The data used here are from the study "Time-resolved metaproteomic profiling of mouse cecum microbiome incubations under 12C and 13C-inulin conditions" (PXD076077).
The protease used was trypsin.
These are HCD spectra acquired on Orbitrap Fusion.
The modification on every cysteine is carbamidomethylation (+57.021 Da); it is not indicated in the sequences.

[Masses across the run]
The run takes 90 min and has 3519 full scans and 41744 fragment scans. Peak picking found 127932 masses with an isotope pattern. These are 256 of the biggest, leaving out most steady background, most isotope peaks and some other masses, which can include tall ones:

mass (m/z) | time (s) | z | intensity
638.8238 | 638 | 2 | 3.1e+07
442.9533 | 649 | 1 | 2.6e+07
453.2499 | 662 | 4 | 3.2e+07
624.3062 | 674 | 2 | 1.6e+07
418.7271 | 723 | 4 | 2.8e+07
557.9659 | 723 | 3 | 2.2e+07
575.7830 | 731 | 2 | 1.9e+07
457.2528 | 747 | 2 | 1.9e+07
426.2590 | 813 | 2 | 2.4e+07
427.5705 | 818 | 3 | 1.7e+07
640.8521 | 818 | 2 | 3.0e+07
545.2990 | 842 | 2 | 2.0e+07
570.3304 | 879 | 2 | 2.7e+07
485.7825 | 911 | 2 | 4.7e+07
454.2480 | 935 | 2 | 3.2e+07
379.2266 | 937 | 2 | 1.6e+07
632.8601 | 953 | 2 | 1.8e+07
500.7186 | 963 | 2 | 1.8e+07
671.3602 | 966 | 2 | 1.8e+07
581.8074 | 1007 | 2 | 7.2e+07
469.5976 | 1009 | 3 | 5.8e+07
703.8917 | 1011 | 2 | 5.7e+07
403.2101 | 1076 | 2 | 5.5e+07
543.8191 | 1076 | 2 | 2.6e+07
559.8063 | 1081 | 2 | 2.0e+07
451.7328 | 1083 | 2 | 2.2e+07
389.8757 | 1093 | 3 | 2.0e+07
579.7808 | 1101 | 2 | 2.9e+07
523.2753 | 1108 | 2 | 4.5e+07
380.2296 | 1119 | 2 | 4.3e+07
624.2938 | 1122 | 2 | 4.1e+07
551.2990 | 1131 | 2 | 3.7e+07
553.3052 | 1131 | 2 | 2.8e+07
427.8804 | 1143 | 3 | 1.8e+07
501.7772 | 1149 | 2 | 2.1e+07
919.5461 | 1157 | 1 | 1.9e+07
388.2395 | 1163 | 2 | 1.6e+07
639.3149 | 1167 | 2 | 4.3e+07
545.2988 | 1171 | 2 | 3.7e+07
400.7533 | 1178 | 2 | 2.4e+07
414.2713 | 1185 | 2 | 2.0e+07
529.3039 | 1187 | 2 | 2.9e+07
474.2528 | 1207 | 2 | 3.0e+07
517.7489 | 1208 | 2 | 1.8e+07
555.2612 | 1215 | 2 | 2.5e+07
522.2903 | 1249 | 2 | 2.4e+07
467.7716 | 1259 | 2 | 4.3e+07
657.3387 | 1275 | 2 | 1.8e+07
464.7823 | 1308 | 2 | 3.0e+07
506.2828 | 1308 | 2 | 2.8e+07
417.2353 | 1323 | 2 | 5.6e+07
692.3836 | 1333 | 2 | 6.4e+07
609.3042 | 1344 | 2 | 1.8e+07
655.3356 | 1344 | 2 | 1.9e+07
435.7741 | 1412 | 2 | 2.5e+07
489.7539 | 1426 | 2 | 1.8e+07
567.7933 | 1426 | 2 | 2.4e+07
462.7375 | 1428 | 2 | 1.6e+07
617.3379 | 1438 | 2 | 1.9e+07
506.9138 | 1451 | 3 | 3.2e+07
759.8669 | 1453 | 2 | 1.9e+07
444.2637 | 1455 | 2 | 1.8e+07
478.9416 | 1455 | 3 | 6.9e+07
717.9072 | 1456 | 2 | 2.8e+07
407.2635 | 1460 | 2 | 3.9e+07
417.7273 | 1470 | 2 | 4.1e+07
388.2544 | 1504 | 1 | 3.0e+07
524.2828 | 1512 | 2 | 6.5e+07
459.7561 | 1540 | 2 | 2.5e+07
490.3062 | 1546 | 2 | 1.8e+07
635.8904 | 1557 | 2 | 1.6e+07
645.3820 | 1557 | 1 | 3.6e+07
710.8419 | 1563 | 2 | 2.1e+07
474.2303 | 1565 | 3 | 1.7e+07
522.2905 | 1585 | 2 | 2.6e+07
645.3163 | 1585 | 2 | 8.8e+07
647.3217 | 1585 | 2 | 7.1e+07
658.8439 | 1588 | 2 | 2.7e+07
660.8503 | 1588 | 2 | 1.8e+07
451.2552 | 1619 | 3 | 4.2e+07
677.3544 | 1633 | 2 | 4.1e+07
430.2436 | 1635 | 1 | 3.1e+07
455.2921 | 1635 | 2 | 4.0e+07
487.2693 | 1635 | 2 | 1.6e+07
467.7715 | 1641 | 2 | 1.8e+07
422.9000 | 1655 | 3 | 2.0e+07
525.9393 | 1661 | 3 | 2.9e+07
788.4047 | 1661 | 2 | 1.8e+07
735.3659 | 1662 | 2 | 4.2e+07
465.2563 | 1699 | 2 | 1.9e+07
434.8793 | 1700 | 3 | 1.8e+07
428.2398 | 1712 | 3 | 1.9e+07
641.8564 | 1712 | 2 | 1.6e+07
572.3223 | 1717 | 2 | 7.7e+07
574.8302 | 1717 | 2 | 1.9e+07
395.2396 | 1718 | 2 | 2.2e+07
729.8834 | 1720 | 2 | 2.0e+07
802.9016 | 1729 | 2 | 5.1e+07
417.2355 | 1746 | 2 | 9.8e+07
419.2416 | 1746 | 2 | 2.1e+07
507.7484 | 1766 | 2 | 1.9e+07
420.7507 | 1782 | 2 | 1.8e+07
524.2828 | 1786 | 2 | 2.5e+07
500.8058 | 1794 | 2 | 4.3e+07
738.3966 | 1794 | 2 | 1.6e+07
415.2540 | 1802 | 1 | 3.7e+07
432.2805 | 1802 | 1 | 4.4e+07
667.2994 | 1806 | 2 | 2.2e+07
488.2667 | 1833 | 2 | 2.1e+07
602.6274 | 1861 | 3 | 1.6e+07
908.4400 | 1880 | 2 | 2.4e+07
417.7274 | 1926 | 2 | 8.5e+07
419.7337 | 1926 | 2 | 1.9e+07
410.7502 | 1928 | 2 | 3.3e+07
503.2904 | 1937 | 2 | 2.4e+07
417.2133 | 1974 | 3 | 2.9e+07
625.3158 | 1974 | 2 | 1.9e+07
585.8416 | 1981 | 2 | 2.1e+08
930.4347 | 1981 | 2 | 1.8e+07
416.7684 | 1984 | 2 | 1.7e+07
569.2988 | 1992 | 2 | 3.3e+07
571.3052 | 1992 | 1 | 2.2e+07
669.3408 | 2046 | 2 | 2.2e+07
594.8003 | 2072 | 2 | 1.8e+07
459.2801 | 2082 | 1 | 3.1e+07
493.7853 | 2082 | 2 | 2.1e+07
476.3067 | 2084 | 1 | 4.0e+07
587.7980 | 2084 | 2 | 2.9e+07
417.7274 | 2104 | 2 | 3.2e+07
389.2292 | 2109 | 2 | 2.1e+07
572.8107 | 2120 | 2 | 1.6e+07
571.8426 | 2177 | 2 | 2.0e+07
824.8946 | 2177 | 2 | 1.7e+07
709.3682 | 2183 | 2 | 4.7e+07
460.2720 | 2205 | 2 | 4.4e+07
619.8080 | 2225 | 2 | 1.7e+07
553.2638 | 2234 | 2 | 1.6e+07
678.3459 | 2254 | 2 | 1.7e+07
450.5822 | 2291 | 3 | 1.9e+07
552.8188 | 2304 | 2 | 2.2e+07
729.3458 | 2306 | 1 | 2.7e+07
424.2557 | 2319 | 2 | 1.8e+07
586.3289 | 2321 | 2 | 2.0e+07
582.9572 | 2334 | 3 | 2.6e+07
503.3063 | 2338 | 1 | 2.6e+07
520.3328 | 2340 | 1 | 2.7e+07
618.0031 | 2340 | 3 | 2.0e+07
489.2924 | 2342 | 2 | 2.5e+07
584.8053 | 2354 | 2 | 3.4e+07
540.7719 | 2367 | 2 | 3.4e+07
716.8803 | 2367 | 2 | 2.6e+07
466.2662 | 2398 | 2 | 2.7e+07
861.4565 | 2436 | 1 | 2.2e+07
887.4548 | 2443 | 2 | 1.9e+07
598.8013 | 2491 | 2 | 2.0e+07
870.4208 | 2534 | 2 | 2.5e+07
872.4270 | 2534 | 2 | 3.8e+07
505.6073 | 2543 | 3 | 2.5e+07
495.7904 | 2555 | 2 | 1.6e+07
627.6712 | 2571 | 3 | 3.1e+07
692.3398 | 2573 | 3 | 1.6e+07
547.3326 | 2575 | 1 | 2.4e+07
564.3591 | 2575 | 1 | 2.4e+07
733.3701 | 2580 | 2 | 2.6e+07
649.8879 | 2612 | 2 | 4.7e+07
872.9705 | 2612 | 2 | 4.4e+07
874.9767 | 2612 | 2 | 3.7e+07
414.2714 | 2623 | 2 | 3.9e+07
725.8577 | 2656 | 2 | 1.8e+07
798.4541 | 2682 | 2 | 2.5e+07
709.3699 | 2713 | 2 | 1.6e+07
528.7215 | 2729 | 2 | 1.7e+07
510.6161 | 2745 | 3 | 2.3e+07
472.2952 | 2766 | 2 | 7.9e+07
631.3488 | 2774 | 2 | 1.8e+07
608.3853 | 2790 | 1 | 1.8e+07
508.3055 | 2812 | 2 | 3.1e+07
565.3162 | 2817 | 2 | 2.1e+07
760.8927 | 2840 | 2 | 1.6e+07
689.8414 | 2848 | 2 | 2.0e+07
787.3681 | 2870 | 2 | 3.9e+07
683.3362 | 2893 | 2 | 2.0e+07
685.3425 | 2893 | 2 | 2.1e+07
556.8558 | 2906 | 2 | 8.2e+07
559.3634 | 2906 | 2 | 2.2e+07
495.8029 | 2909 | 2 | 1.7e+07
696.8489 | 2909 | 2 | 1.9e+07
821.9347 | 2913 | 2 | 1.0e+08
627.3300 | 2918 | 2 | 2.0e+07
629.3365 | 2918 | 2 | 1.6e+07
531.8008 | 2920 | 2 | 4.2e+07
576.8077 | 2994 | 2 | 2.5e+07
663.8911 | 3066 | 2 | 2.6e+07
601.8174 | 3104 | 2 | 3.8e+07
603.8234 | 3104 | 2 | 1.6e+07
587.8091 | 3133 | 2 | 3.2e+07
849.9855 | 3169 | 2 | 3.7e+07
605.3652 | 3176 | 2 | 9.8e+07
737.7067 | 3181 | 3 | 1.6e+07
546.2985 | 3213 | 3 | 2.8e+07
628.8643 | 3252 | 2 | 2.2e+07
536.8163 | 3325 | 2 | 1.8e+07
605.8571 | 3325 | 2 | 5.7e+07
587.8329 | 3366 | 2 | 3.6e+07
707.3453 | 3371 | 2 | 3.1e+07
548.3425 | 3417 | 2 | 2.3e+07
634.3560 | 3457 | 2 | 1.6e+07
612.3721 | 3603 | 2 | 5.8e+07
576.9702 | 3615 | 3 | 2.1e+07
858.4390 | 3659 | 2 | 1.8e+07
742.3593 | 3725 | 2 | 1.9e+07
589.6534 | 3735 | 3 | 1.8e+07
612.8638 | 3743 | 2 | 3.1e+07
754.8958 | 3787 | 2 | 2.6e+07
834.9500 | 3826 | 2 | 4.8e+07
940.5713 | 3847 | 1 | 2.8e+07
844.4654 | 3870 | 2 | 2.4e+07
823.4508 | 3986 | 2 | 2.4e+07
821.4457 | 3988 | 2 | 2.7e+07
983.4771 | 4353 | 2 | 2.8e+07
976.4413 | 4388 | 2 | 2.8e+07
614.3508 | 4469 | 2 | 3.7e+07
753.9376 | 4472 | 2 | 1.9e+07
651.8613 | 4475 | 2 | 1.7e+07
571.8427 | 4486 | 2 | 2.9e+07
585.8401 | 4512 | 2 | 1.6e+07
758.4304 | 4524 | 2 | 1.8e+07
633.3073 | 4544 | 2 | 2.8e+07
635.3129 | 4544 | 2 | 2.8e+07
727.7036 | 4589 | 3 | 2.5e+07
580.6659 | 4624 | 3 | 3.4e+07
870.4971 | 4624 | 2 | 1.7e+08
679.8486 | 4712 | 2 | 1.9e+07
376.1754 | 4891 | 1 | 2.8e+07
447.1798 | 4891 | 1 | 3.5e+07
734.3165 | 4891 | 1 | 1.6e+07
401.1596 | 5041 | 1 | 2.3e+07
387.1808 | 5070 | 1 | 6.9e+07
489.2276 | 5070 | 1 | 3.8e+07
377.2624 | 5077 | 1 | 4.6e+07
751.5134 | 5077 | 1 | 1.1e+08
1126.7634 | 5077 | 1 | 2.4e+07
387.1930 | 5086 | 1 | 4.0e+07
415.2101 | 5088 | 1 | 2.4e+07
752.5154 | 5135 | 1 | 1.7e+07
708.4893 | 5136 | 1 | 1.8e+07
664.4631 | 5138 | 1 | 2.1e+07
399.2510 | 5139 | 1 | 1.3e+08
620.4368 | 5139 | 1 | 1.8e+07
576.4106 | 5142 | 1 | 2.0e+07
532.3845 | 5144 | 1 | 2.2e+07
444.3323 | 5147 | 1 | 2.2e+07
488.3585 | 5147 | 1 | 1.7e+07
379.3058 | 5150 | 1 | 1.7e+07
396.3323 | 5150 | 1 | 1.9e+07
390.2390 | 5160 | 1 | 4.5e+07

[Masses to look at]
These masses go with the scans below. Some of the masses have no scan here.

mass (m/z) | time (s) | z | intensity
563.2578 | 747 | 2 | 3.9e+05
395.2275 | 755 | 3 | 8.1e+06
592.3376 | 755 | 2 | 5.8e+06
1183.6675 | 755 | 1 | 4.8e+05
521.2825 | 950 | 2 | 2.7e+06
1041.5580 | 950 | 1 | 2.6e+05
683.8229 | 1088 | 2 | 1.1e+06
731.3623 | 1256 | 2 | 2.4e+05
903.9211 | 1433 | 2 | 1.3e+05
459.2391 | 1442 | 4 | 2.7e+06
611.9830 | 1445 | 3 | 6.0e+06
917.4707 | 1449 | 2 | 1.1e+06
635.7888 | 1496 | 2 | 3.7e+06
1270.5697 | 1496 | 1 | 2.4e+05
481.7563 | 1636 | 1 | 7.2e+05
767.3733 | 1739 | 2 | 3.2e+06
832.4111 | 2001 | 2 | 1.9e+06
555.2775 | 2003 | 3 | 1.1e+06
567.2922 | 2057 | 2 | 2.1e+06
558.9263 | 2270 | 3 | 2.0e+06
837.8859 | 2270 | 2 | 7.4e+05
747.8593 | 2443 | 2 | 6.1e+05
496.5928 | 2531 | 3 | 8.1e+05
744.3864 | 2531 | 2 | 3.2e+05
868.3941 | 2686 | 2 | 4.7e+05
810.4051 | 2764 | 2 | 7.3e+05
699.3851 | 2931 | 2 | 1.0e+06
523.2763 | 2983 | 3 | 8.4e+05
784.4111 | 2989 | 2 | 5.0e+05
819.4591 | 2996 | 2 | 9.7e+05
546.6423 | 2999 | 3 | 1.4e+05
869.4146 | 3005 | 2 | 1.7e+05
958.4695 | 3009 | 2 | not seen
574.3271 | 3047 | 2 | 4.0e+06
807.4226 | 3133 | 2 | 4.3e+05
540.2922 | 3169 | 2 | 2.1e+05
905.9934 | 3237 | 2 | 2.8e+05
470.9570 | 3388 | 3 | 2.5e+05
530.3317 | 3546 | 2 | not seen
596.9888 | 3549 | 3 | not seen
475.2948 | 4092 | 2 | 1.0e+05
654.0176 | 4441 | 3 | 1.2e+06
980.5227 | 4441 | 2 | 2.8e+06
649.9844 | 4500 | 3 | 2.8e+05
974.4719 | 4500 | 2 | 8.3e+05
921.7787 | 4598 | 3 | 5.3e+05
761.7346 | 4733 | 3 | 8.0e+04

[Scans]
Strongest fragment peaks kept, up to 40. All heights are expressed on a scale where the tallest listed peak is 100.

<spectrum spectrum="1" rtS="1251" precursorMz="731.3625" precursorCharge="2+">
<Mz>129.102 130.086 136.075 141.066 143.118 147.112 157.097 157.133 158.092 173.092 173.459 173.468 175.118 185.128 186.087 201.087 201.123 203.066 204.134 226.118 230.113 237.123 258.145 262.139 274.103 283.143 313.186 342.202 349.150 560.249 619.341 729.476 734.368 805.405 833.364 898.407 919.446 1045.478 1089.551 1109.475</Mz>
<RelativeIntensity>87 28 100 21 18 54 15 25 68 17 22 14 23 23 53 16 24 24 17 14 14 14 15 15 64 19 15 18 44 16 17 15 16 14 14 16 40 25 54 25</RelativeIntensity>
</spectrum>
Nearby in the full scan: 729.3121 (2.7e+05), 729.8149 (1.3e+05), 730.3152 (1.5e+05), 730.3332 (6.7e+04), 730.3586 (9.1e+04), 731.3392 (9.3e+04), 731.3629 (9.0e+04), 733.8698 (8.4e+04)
Likeliest peptide: no peptide assigned

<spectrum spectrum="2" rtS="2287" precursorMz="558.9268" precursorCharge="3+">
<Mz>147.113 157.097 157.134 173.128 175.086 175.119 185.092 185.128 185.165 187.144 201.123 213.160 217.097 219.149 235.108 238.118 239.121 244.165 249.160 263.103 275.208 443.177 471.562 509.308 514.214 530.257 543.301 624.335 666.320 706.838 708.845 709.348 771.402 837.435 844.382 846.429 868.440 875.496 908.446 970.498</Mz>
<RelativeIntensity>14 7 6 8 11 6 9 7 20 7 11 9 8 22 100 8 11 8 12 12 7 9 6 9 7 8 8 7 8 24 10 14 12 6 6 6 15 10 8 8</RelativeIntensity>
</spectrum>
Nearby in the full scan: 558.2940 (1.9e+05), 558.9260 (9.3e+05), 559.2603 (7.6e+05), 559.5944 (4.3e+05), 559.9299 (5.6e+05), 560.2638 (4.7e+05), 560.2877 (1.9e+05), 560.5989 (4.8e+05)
Likeliest peptide: DFPSEEAQFDAYKK (confidence 0.99)
Marked peaks: {"235.108": "a2", "706.838": "y12²⁺", "147.113": "y1", "263.103": "b2", "771.402": "y6", "443.177": "int PSEE", "509.308": "y4", "970.498": "y8", "624.335": "y5", "275.208": "y2", "514.214": "int PSEEA", "471.562": "y12³⁺"}

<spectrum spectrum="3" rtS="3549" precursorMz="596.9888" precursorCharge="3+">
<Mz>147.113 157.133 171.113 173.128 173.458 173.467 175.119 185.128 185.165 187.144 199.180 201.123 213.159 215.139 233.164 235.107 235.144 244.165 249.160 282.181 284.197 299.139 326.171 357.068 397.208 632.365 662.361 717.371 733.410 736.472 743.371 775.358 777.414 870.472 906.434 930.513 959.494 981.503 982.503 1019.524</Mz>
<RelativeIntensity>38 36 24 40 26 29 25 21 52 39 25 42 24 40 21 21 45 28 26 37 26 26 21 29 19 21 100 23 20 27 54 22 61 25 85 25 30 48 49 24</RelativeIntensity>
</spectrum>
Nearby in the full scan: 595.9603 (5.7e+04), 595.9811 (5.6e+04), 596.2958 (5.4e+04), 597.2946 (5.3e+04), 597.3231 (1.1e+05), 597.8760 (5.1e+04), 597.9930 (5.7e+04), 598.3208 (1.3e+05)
Likeliest peptide: IGYVHFLPETLEGSVK (confidence 0.90)
Marked peaks: {"147.113": "y1", "959.494": "y9", "171.113": "b2", "717.371": "b6", "632.365": "y6", "733.410": "y7"}

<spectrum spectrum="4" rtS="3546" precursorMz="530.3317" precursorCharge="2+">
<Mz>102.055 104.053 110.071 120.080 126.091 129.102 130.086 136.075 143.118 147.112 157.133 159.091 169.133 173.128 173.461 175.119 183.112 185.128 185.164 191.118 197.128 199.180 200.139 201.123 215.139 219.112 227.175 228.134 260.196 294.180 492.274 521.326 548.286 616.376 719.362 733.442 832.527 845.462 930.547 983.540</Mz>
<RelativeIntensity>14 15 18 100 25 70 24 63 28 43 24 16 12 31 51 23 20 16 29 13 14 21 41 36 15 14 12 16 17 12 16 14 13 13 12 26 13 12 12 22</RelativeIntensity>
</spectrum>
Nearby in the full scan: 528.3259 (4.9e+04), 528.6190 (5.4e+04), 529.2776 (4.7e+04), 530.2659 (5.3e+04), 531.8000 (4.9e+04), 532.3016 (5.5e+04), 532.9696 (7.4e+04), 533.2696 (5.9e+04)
Likeliest peptide: QVVAIAAIFK (confidence 0.90)
Marked peaks: {"120.080": "immonium F", "129.102": "y1-H2O", "147.112": "y1", "200.139": "a2", "130.086": "y1-NH3", "228.134": "b2", "521.326": "prec-H2O²⁺", "832.527": "y8", "294.180": "y2"}

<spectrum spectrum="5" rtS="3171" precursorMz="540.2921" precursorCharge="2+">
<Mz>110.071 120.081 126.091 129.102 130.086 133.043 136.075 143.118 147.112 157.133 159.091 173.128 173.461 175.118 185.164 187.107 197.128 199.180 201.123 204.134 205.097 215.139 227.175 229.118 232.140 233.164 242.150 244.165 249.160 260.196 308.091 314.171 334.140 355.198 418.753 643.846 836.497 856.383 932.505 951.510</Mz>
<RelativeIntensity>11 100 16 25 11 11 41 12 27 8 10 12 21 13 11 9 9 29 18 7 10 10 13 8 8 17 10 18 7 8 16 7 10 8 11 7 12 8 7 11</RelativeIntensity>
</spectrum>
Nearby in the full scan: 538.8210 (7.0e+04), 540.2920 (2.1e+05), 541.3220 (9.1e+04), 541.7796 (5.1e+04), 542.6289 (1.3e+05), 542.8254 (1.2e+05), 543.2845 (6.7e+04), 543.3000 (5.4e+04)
Likeliest peptide: FGEFLIEPK (confidence 0.99)
Marked peaks: {"120.081": "immonium F", "147.112": "y1", "129.102": "y1-H2O", "244.165": "y2", "130.086": "y1-NH3", "205.097": "b2", "334.140": "b3", "355.198": "y3-H2O", "932.505": "y8"}

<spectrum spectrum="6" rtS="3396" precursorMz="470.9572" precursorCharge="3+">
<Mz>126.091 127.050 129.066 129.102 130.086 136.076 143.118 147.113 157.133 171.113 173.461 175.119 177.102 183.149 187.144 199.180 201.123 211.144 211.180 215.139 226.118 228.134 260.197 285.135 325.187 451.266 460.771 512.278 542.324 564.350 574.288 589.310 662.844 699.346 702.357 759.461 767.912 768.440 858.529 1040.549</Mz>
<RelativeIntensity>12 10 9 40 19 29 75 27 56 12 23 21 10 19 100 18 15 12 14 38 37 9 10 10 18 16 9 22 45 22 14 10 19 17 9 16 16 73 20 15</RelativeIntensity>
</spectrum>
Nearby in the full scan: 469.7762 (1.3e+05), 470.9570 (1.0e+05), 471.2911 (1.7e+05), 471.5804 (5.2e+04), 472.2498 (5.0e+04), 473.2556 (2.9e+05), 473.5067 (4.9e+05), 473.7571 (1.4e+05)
Likeliest peptide: TLIPQVIEELKK (confidence 0.90)
Marked peaks: {"187.144": "a2", "542.324": "y9²⁺", "129.102": "y1-H2O", "215.139": "b2", "147.113": "y1", "858.529": "y7", "130.086": "y1-NH3", "325.187": "int PQV", "759.461": "y6"}

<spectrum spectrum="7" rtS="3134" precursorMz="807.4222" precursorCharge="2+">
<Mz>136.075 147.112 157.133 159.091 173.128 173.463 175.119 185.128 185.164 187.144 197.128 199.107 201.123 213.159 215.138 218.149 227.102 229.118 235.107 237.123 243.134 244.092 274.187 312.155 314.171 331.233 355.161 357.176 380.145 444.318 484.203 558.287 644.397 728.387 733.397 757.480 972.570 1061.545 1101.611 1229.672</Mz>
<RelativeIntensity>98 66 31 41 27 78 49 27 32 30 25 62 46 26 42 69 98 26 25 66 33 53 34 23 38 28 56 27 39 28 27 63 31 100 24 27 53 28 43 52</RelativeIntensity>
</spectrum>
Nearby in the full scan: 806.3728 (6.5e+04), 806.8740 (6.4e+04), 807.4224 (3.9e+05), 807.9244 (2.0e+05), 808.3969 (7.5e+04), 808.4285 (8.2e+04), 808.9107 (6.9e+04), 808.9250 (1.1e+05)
Likeliest peptide: unidentified

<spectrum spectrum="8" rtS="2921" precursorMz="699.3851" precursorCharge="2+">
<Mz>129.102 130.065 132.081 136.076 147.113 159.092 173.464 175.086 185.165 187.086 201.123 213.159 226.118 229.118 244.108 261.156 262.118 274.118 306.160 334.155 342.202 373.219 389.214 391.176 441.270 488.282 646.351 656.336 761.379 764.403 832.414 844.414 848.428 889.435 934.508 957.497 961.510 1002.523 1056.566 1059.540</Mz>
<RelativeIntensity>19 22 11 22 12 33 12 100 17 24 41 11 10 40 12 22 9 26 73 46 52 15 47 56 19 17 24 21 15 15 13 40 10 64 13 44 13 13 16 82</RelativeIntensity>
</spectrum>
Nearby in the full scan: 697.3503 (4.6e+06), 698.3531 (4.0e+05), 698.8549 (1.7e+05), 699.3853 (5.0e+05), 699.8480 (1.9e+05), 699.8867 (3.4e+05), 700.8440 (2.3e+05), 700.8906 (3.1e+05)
Likeliest peptide: DILVISTPADTPR (confidence 0.99)
Marked peaks: {"342.202": "b3", "957.497": "y9", "201.123": "a2", "229.118": "b2", "844.414": "y8", "656.336": "y6", "441.270": "b4", "1056.566": "y10", "373.219": "y3"}

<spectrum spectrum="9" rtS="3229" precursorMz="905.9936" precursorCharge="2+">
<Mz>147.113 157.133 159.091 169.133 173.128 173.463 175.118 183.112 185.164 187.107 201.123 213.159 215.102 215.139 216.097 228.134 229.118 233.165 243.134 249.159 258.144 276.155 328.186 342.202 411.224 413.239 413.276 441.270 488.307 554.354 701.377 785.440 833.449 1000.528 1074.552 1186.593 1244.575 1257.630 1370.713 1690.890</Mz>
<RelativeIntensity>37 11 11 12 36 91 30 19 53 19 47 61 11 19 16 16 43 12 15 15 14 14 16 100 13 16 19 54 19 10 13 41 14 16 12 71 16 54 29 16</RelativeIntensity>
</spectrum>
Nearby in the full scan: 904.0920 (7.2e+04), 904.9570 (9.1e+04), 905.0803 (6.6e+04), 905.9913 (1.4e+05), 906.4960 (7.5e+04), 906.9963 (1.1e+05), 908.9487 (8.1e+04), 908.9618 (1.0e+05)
Likeliest peptide: LVEVIAGLNTPDEVVDK (confidence 0.90)
Marked peaks: {"342.202": "b3", "1186.593": "y11", "213.159": "b2", "1257.630": "y12", "441.270": "b4", "185.164": "a2", "201.123": "int VE-CO", "229.118": "int VE", "147.113": "y1", "1370.713": "y13", "187.107": "int VD-CO", "413.276": "a4", "228.134": "int LN", "328.186": "int VEV", "216.097": "int NT", "413.239": "int EVIA", "215.102": "int VD", "554.354": "b5"}

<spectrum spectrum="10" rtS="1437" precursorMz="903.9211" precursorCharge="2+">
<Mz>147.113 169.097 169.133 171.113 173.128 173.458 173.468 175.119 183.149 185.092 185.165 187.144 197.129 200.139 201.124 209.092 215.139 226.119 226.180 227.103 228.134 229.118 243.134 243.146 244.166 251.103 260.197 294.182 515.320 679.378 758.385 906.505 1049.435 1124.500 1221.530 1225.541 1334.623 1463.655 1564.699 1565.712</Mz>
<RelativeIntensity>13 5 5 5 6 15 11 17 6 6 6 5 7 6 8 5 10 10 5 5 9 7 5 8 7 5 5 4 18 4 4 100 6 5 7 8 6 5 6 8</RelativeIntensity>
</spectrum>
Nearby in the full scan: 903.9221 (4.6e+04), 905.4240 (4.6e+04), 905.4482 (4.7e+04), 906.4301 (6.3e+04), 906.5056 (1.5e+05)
Likeliest peptide: NKTEITASDIDEAEDR (confidence 0.90)
Marked peaks: {"175.119": "y1", "226.119": "b2-NH3", "243.146": "b2", "1565.712": "y14 13C", "1221.530": "y11", "1564.699": "y14", "1334.623": "y12", "1049.435": "y9", "1463.655": "y13"}

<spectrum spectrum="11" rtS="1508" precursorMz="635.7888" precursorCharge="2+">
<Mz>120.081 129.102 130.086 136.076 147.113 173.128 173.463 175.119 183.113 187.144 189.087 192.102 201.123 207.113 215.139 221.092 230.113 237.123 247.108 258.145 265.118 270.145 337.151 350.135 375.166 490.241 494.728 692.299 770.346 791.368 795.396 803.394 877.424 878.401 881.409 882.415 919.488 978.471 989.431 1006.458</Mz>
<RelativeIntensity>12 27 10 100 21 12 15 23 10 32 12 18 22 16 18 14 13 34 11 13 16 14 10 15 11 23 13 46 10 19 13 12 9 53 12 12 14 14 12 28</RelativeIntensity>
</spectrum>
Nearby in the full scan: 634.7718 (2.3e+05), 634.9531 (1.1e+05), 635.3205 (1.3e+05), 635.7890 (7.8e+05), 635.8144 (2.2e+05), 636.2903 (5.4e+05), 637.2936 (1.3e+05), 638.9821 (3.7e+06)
Likeliest peptide: YTQSVSDWER (confidence 0.99)
Marked peaks: {"136.076": "immonium Y", "878.401": "y7", "692.299": "y5", "237.123": "a2", "1006.458": "y8", "175.119": "y1", "490.241": "y3", "791.368": "y6", "265.118": "b2", "494.728": "y8-H2O²⁺", "230.113": "int TQ", "989.431": "y8-NH3", "247.108": "b2-H2O", "375.166": "b3-H2O"}

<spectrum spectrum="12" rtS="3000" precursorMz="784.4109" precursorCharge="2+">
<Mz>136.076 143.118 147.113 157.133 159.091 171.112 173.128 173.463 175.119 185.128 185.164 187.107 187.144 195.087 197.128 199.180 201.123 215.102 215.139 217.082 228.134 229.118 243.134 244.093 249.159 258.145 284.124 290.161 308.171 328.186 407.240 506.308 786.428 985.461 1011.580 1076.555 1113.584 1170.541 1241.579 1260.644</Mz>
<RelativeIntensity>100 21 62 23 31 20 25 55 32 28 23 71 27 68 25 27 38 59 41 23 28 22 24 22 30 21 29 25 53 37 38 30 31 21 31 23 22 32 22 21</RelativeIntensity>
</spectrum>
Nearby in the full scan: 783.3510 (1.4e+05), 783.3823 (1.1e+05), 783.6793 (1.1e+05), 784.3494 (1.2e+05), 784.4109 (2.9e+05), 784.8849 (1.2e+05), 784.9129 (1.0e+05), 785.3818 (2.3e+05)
Likeliest peptide: HGIVVLAEGVMDAEK (confidence 0.90)
Marked peaks: {"195.087": "b2", "147.113": "y1", "308.171": "b3", "407.240": "b4", "506.308": "b5", "290.161": "b3-H2O", "258.145": "y2-H2O", "1260.644": "y12"}
Likely also present: DVLAGQSEFAFQEK/2 at m/z 784.88, with b2 215.102, b3 328.186, y8 985.461, y10 1170.541, y11 1241.579

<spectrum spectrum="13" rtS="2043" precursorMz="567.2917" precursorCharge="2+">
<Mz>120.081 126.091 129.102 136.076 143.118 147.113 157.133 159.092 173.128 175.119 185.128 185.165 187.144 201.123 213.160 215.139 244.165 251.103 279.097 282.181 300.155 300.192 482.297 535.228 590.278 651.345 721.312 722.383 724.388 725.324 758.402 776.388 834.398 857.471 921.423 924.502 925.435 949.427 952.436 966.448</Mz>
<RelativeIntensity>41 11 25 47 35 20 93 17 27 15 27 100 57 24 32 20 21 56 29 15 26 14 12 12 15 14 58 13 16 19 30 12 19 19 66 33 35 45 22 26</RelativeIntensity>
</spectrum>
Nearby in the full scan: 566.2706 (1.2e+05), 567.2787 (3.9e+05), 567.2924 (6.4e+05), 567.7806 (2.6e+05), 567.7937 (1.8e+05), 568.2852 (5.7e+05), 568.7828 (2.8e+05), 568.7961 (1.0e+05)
Likeliest peptide: VISIWNNCK (confidence 0.99)
Marked peaks: {"185.165": "a2", "921.423": "y7", "721.312": "y5", "213.160": "b2", "129.102": "y1-H2O", "147.113": "y1", "834.398": "y6", "159.092": "immonium W", "282.181": "b3-H2O", "300.192": "b3", "535.228": "y4"}

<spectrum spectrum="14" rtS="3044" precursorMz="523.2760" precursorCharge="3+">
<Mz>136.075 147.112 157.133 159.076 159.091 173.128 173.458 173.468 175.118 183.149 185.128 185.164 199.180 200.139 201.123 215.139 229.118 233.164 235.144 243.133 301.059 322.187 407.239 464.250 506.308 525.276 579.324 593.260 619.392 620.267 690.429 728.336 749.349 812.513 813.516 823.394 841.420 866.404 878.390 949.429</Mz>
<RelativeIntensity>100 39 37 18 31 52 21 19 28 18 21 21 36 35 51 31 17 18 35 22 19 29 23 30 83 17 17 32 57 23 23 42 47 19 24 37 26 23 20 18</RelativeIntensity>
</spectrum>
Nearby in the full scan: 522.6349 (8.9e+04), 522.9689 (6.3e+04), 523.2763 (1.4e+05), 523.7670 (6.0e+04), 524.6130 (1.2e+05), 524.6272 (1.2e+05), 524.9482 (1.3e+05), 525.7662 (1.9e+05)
The same neutral mass as scan 12, in a different charge state. The peaks in common include that scan's b4, b5 and y1.
Likeliest peptide: HGIVVLAEGVMDAEK (confidence 0.99)
Marked peaks: {"506.308": "b5", "619.392": "b6", "749.349": "y7", "147.112": "y1", "593.260": "y5", "690.429": "b7", "407.239": "b4", "878.390": "y8", "949.429": "y9"}

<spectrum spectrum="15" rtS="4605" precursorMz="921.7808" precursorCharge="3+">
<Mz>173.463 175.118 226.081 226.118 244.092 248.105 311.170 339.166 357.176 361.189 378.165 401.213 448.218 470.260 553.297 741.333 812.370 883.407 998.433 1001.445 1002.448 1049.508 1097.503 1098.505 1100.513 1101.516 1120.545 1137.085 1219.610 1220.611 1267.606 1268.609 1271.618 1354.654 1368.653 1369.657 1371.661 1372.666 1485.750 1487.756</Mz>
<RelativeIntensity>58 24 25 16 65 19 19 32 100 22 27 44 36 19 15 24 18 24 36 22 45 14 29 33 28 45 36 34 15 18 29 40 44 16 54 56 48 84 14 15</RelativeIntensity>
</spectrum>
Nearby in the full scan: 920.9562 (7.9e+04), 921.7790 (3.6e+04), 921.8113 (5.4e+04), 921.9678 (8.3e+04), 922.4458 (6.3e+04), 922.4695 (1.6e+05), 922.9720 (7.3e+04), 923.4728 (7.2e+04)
Likeliest peptide: LVDQANEAATTAKNN[+0.9840]VEKATTNDDAR picked at isotope +2 (confidence 0.15) / LVDQAN[+0.9840]EAATTAKNNVEKATTNDDAR picked at isotope +2 (confidence 0.10) / LVDQANEAATTAKN[+0.9840]NVEKATTNDDAR picked at isotope +2 (confidence 0.10) / something unlisted (confidence 0.65)
Marked peaks, assuming the first: {"1120.545": "y10", "1098.505": "b11-NH3 13C", "1097.503": "b11-NH3", "175.118": "y1", "361.189": "y3", "1220.611": "y11 13C", "1219.610": "y11"}

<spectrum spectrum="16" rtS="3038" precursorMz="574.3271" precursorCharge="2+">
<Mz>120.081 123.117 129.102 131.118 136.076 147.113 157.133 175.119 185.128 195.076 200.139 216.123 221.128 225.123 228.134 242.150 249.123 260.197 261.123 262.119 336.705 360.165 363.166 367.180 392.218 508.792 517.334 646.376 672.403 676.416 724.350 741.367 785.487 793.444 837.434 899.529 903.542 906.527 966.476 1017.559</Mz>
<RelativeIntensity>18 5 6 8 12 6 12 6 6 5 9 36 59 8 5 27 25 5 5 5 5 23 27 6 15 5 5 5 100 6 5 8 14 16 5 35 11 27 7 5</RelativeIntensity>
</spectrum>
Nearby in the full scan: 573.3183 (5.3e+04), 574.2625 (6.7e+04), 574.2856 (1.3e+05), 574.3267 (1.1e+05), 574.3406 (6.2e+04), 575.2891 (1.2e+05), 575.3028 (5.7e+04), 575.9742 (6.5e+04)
Likeliest peptide: TFNLPVTISR (confidence 0.75) / something unlisted (confidence 0.25)
Marked peaks: {"672.403": "y6", "221.128": "a2", "899.529": "y8", "363.166": "b3", "249.123": "b2", "120.081": "immonium F", "785.487": "y7", "200.139": "int NL-CO", "175.119": "y1", "336.705": "y6²⁺", "262.119": "int FN", "228.134": "int NL"}

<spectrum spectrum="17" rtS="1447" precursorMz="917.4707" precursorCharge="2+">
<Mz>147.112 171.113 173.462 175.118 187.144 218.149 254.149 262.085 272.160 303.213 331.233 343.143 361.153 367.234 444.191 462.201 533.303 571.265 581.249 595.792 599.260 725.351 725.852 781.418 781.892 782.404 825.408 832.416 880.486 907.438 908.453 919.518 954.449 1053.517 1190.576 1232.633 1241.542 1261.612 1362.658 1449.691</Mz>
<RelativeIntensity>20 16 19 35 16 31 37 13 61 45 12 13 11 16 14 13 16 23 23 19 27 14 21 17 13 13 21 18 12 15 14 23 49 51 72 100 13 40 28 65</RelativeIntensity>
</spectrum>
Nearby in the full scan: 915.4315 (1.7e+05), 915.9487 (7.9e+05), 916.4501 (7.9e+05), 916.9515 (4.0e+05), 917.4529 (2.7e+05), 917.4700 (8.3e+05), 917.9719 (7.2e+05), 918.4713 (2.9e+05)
Likeliest peptide: GITISTAHVEYETEKR (confidence 0.99)
Marked peaks: {"1190.576": "y9", "1449.691": "y12", "272.160": "b3", "1053.517": "y8", "954.449": "y7", "303.213": "y2", "1261.612": "y10", "254.149": "b3-H2O", "175.118": "y1", "1362.658": "y11", "825.408": "y6", "725.852": "y12²⁺ 13C", "595.792": "y9²⁺", "832.416": "y14²⁺", "781.418": "b8", "367.234": "b4-H2O", "533.303": "y4", "171.113": "b2", "725.351": "y12²⁺", "781.892": "y13²⁺", "880.486": "b9"}

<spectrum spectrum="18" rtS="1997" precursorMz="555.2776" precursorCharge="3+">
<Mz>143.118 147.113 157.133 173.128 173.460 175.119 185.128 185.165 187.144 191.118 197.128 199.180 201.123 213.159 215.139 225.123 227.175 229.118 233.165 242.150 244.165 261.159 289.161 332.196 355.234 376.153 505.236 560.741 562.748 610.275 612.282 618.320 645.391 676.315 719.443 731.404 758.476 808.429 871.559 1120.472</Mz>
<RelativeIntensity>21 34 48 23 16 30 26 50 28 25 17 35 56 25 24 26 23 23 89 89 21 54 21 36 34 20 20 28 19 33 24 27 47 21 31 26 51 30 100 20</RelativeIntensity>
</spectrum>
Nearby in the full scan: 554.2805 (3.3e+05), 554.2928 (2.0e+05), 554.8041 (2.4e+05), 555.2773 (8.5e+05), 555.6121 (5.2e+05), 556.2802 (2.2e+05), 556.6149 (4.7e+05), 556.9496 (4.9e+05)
Likeliest peptide: LFAIVGSNADHSYNR (confidence 0.99)
Marked peaks: {"233.165": "a2", "261.159": "b2", "332.196": "b3", "610.275": "y11²⁺", "175.119": "y1", "560.741": "y10²⁺", "289.161": "y2", "676.315": "y5", "1120.472": "y10"}

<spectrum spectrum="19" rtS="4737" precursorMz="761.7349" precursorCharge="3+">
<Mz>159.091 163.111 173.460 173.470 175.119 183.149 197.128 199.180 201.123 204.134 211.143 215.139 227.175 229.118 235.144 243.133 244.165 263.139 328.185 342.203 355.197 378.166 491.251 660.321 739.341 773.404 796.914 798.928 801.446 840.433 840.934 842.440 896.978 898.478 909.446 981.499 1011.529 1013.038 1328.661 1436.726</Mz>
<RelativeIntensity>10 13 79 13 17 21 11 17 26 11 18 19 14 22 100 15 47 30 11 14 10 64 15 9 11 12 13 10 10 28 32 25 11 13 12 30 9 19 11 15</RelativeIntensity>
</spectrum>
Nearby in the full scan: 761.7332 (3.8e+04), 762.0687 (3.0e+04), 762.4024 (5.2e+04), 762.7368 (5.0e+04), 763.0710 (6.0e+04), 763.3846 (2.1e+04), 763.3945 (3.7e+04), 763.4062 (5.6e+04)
Likeliest peptide: YVDLLSGVIDNIHALTGEEPK (confidence 0.99)
Marked peaks: {"235.144": "a2", "378.166": "b3", "244.165": "y2", "840.934": "y16²⁺ 13C", "263.139": "b2", "981.499": "y9", "840.433": "y16²⁺", "201.123": "int LS", "229.118": "int DL", "215.139": "int LT", "199.180": "int LL-CO", "1436.726": "y13", "491.251": "b4", "227.175": "int LL", "342.203": "int DLL", "796.914": "y15²⁺", "773.404": "y7", "328.185": "int VDL", "896.978": "y17²⁺", "197.128": "int LT-H2O", "355.197": "y3-H2O", "660.321": "y6"}

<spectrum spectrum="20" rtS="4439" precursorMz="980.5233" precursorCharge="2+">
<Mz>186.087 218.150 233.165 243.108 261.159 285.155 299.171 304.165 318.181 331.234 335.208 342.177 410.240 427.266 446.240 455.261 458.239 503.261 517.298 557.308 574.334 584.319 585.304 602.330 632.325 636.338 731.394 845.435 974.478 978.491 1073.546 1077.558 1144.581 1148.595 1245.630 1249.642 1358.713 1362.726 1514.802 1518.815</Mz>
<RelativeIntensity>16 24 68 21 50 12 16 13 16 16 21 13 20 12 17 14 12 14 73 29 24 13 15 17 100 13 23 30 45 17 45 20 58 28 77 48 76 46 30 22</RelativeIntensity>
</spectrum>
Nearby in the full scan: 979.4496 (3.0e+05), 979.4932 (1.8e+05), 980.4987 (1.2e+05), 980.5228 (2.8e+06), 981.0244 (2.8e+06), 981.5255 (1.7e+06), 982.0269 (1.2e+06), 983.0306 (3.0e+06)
Likeliest peptide: FLGQGVLTAVENVN[+0.9840]GEIAK (confidence 0.99)
Marked peaks: {"632.325": "y6", "1245.630": "y12", "1358.713": "y13", "517.298": "y5", "233.165": "a2", "1144.581": "y11", "261.159": "b2", "974.478": "y9", "1073.546": "y10", "1514.802": "y15", "845.435": "y8", "574.334": "a6", "218.150": "y2", "731.394": "y7", "243.108": "int GQG", "602.330": "b6", "446.240": "b4", "186.087": "int GQ", "331.234": "y3", "299.171": "int LGQ", "318.181": "b3", "585.304": "b6-NH3", "503.261": "b5", "342.177": "int GQGV", "584.319": "b6-H2O", "285.155": "int QGV"}

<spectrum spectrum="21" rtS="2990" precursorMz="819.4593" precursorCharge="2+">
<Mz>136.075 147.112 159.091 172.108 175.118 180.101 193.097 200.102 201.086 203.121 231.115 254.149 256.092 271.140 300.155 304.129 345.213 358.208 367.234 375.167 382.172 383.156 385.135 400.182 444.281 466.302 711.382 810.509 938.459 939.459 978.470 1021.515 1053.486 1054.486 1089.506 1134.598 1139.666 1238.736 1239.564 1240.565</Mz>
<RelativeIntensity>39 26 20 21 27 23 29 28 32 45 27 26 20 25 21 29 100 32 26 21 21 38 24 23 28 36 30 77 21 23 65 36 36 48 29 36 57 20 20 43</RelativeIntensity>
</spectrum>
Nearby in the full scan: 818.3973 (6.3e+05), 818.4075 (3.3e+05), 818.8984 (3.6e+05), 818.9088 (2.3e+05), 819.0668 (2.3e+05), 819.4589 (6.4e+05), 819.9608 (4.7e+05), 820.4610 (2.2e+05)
Likeliest peptide: QAAEVSEIPVGIVPTK (confidence 0.99)
Marked peaks: {"345.213": "y3", "810.509": "y8", "1139.666": "y11", "383.156": "b4-NH3", "466.302": "int PVGIV", "200.102": "b2", "444.281": "y4", "147.112": "y1", "367.234": "int IPVG", "254.149": "int PVG", "271.140": "b3", "400.182": "b4", "382.172": "b4-H2O", "172.108": "a2", "300.155": "int AEV", "1238.736": "y12"}

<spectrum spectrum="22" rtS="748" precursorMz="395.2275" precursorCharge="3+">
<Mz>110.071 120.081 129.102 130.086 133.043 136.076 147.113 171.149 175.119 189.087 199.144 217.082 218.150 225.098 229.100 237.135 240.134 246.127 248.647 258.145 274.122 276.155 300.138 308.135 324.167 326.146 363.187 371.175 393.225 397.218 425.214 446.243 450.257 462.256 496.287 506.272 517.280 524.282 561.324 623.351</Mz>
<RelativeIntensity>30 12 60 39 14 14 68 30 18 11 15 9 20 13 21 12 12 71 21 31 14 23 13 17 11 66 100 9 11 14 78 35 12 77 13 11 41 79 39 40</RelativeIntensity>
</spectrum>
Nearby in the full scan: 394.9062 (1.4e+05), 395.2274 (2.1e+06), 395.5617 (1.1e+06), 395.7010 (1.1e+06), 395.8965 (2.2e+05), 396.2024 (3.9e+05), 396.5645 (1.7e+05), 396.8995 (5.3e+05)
Likeliest peptide: TSHVVVVVSEK (confidence 0.99)
Marked peaks: {"363.187": "y3", "524.282": "b5", "425.214": "b4", "462.256": "y4", "147.113": "y1", "326.146": "b3", "129.102": "y1-H2O", "623.351": "b6", "561.324": "y5", "130.086": "y1-NH3", "258.145": "y2-H2O", "110.071": "immonium H", "171.149": "int VV-CO", "276.155": "y2", "308.135": "b3-H2O", "199.144": "int VV", "397.218": "a4", "496.287": "a5", "225.098": "int SH", "237.135": "int HV", "506.272": "b5-H2O", "324.167": "int SHV", "189.087": "b2", "217.082": "int SE"}

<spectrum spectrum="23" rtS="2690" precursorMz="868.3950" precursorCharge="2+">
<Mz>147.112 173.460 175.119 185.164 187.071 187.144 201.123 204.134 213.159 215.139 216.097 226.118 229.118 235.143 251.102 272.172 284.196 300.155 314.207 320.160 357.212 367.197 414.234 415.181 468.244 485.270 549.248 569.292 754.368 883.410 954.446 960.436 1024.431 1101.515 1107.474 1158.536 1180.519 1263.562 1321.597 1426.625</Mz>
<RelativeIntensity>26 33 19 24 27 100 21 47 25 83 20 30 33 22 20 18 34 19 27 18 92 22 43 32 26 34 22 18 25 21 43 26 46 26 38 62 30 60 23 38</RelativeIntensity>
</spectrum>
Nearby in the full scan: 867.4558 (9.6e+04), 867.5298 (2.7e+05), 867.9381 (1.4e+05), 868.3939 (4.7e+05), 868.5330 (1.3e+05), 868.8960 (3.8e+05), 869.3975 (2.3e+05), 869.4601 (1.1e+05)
Likeliest peptide: ADIDYGFAEANTTYGK (confidence 0.99)
Marked peaks: {"1158.536": "y11", "204.134": "y2", "954.446": "y9", "415.181": "b4", "187.071": "b2", "468.244": "y4", "1101.515": "y10", "147.112": "y1", "754.368": "y7", "1321.597": "y12", "367.197": "y3", "883.410": "y8", "300.155": "b3", "569.292": "y5"}

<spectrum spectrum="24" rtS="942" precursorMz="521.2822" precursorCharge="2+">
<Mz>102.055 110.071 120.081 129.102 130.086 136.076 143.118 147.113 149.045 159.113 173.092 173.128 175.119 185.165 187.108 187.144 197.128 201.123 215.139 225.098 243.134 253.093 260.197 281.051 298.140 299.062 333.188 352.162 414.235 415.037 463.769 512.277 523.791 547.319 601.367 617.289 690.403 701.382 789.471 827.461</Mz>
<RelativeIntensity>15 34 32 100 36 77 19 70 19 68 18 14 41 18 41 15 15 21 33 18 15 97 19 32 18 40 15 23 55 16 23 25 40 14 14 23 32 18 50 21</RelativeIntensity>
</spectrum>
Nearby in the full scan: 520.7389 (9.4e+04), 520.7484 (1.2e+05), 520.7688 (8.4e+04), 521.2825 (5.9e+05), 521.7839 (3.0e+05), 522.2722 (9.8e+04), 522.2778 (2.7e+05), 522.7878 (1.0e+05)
Likeliest peptide: DHVESITLK (confidence 0.99)
Marked peaks: {"129.102": "y1-H2O", "253.093": "b2", "147.113": "y1", "789.471": "y7", "130.086": "y1-NH3", "110.071": "immonium H", "690.403": "y6", "512.277": "prec-H2O²⁺", "352.162": "b3", "463.769": "y8²⁺", "260.197": "y2", "225.098": "a2", "102.055": "immonium E"}

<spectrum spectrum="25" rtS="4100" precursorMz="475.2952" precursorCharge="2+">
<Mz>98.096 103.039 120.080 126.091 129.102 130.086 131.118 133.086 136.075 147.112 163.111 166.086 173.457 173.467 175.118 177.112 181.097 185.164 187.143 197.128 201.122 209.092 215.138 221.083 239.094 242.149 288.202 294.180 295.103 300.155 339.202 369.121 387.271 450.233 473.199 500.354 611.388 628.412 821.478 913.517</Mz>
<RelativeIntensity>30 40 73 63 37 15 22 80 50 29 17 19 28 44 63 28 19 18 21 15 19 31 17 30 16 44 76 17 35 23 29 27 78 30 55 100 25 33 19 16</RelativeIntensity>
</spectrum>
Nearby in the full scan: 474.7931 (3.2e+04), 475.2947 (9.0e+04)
Likeliest peptide: [-17.0265]-QPLQLVLR (confidence 0.35) / [-17.0265]-QPLQIVLR (confidence 0.30) / [-17.0265]-QPLQLVIR (confidence 0.30)
The I/L forms fit the peaks equally well.
Marked peaks, assuming the first: {"500.354": "y4", "387.271": "y3", "288.202": "y2", "175.118": "y1", "628.412": "y5", "209.092": "b2", "450.233": "b4", "339.202": "int PLQ", "611.388": "y5-NH3", "181.097": "a2", "294.180": "a3"}

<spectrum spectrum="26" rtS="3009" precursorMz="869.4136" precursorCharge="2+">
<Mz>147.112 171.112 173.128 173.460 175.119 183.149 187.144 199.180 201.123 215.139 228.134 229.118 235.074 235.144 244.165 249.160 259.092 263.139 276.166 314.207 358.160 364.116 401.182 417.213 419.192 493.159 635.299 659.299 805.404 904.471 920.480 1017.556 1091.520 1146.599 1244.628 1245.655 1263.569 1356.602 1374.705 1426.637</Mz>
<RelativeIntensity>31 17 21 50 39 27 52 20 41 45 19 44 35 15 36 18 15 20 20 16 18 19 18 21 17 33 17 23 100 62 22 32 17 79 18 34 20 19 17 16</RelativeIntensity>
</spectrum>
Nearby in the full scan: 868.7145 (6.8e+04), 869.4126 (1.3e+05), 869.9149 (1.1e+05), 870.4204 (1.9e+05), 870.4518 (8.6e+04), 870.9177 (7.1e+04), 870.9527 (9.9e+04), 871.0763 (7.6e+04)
Likeliest peptide: M[+15.9949]SEEVELVGLTEETR (confidence 0.99)
Marked peaks: {"805.404": "y7", "1146.599": "y10", "904.471": "y8", "187.144": "int LT-CO", "215.139": "int LT", "229.118": "int EV", "201.123": "int EV-CO", "175.119": "y1", "235.074": "b2", "1245.655": "y11", "493.159": "b4", "1017.556": "y9", "276.166": "y2", "364.116": "b3", "358.160": "int EEV", "1374.705": "y12", "171.112": "int GL", "635.299": "y5", "259.092": "int EE"}

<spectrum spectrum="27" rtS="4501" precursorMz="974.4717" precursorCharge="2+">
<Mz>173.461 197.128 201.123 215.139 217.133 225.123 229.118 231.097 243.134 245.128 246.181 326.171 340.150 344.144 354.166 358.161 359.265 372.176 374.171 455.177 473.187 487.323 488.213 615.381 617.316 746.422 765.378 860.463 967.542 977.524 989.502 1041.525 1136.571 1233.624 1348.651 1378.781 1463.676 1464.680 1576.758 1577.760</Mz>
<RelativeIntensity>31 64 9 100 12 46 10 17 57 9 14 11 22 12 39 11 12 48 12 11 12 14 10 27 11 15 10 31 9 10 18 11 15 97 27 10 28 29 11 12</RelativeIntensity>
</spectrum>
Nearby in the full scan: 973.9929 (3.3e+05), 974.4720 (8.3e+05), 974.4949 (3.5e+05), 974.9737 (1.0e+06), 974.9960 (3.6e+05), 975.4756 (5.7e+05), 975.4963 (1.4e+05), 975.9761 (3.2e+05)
Likeliest peptide: DIELEDPFENMGAQLVK (confidence 0.99)
Marked peaks: {"1233.624": "y11", "372.176": "int ELE", "354.166": "int ELE-H2O", "860.463": "y8", "615.381": "y6", "1348.651": "y12", "340.150": "b3-H2O", "989.502": "y9", "746.422": "y7", "1136.571": "y10", "487.323": "y4", "246.181": "y2", "374.171": "int PFE", "359.265": "y3", "617.316": "y11²⁺", "358.161": "b3", "488.213": "int PFEN", "229.118": "b2", "201.123": "a2"}

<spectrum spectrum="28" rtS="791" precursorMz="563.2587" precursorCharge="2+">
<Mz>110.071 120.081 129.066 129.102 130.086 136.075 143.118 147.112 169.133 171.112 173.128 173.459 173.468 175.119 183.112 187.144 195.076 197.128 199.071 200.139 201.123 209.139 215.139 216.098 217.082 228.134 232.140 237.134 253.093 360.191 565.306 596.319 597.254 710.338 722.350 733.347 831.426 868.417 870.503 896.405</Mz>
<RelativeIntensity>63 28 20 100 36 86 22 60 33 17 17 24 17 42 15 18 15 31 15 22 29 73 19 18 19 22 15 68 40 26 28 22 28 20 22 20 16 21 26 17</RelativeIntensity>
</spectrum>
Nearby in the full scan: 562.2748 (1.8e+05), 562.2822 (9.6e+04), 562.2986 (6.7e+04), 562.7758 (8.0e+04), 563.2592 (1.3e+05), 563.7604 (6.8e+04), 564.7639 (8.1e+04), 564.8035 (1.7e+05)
Likeliest peptide: AGTDAITDSM[+15.9949]K (confidence 0.90)
Marked peaks: {"129.102": "y1-H2O", "147.112": "y1", "130.086": "y1-NH3", "597.254": "y5", "129.066": "b2", "710.338": "y6", "896.405": "y8"}

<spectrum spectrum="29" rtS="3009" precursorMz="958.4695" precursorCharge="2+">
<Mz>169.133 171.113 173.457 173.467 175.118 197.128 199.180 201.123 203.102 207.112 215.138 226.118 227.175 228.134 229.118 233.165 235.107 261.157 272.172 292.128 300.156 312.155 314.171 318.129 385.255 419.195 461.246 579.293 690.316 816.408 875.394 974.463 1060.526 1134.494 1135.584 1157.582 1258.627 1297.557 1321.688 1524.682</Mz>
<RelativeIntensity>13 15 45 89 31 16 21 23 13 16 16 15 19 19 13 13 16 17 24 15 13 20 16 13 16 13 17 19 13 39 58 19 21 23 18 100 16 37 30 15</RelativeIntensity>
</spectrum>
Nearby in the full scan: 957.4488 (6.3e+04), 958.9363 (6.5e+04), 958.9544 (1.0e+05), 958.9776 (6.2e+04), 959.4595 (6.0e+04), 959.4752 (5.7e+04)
Likeliest peptide: YGTCISVNDEIAHAIPR (confidence 0.90)
Marked peaks: {"175.118": "y1", "1321.688": "y12", "272.172": "y2", "1135.584": "y10", "385.255": "y3"}

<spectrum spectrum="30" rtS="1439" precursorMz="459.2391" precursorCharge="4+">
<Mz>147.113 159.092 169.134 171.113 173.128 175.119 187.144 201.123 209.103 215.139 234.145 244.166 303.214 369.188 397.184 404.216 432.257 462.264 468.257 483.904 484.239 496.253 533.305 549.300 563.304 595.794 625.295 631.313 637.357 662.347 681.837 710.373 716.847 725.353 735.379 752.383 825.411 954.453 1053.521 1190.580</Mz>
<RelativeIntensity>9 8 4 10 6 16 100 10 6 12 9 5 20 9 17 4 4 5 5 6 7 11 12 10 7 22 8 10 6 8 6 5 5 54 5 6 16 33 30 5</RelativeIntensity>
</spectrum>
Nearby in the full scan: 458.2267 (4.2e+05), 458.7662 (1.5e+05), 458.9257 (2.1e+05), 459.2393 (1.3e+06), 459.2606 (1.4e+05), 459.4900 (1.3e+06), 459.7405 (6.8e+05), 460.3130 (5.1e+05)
The same neutral mass as scan 17, in a different charge state and at about the same time. Recurring here: scan 17's y2, y4, y6, y7, y8, y9, y9²⁺ and y12²⁺.
Likeliest peptide: GITISTAHVEYETEKR (confidence 0.99)
Marked peaks: {"187.144": "int IT-CO", "725.353": "y12²⁺", "954.453": "y7", "1053.521": "y8", "595.794": "y9²⁺", "303.214": "y2", "397.184": "int STAH", "175.119": "y1", "825.411": "y6", "533.305": "y4", "215.139": "int IT", "631.313": "y10²⁺", "171.113": "b2", "201.123": "int IS", "662.347": "y5", "484.239": "y12³⁺ 13C", "483.904": "y12³⁺", "209.103": "int AH", "173.128": "int IS-CO", "681.837": "y11²⁺", "244.166": "a3", "1190.580": "y9", "432.257": "y3"}

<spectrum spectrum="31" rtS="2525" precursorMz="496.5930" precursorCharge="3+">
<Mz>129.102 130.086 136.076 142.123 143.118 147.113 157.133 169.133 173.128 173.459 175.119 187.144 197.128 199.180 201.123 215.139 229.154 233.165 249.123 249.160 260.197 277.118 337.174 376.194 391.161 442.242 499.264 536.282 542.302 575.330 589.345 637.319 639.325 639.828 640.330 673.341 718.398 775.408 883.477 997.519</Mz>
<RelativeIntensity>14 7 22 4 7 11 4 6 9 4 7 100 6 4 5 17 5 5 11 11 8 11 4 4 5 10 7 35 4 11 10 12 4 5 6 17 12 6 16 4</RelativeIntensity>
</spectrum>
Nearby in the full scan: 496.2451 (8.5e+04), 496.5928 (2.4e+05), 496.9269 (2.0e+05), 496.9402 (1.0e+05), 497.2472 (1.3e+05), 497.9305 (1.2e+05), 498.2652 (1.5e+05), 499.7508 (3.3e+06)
Likeliest peptide: TIFENPLHPYTR (confidence 0.99)
Marked peaks: {"187.144": "a2", "536.282": "y4", "136.076": "immonium Y", "215.139": "b2", "673.341": "y5", "883.477": "y7", "637.319": "y10²⁺", "277.118": "int FE", "249.123": "int FE-CO", "442.242": "y7²⁺", "175.119": "y1", "499.264": "y8²⁺", "197.128": "b2-H2O", "391.161": "int FEN", "337.174": "y5²⁺", "376.194": "y9³⁺", "997.519": "y8"}

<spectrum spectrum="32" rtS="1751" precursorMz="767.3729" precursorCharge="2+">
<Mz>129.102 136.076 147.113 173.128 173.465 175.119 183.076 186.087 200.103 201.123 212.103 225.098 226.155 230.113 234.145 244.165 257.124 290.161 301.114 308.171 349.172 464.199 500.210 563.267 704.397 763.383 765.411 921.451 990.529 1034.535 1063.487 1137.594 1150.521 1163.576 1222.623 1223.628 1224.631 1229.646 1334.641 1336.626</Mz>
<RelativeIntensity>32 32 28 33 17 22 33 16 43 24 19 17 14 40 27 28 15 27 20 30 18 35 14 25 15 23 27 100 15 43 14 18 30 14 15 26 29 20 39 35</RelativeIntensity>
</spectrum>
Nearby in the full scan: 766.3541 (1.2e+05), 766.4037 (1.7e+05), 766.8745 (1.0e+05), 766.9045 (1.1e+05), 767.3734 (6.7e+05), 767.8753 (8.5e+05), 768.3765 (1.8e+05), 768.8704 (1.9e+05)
Likeliest peptide: AQGNEIGTSLVDDSK (confidence 0.99)
Marked peaks: {"921.451": "y9", "200.103": "b2", "1034.535": "y10", "1334.641": "y13", "464.199": "y4", "173.128": "int SL-CO", "183.076": "b2-NH3", "129.102": "y1-H2O", "147.113": "y1", "234.145": "y2", "563.267": "y5", "201.123": "int SL", "763.383": "y7", "301.114": "int GNE", "349.172": "y3", "186.087": "int QG", "257.124": "b3", "1163.576": "y11", "500.210": "b5"}

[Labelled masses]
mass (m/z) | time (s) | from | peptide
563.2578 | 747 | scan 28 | AGTDAITDSM[+15.9949]K
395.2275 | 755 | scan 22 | TSHVVVVVSEK
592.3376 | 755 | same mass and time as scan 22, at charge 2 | TSHVVVVVSEK
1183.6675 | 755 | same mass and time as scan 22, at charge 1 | TSHVVVVVSEK
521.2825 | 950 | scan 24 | DHVESITLK
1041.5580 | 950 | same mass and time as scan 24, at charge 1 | DHVESITLK
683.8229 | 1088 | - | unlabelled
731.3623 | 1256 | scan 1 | unlabelled
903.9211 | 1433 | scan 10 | NKTEITASDIDEAEDR
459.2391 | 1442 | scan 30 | GITISTAHVEYETEKR
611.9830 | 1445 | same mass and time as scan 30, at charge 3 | GITISTAHVEYETEKR
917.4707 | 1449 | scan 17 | GITISTAHVEYETEKR
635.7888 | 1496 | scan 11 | YTQSVSDWER
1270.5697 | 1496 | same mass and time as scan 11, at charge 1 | YTQSVSDWER
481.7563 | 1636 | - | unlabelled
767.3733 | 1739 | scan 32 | AQGNEIGTSLVDDSK
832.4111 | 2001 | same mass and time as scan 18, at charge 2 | LFAIVGSNADHSYNR
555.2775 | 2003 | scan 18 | LFAIVGSNADHSYNR
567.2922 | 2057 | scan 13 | VISIWNNCK
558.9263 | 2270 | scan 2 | DFPSEEAQFDAYKK
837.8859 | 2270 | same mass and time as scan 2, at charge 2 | DFPSEEAQFDAYKK
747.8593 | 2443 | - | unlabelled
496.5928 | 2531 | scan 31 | TIFENPLHPYTR
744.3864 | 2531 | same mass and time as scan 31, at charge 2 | TIFENPLHPYTR
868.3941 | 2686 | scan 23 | ADIDYGFAEANTTYGK
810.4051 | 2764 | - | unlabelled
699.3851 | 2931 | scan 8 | DILVISTPADTPR
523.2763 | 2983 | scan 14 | HGIVVLAEGVMDAEK
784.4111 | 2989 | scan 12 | HGIVVLAEGVMDAEK
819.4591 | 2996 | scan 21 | QAAEVSEIPVGIVPTK
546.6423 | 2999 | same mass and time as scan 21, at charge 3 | QAAEVSEIPVGIVPTK
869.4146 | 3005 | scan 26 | M[+15.9949]SEEVELVGLTEETR
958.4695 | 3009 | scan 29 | YGTCISVNDEIAHAIPR
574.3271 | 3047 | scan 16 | TFNLPVTISR (uncertain)
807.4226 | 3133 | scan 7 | unlabelled
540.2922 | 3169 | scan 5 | FGEFLIEPK
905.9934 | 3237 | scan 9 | LVEVIAGLNTPDEVVDK
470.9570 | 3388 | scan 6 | TLIPQVIEELKK
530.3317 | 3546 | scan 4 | QVVAIAAIFK
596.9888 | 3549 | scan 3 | IGYVHFLPETLEGSVK
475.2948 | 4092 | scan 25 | [-17.0265]-QPLQLVLR (I or L uncertain)
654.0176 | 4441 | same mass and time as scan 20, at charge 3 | FLGQGVLTAVENVN[+0.9840]GEIAK
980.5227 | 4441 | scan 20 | FLGQGVLTAVENVN[+0.9840]GEIAK
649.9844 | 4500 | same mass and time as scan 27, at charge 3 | DIELEDPFENMGAQLVK
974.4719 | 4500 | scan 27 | DIELEDPFENMGAQLVK
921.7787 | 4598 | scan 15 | LVDQANEAATTAKNN[+0.9840]VEKATTNDDAR picked at isotope +2 (only a guess)
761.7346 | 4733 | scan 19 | YVDLLSGVIDNIHALTGEEPK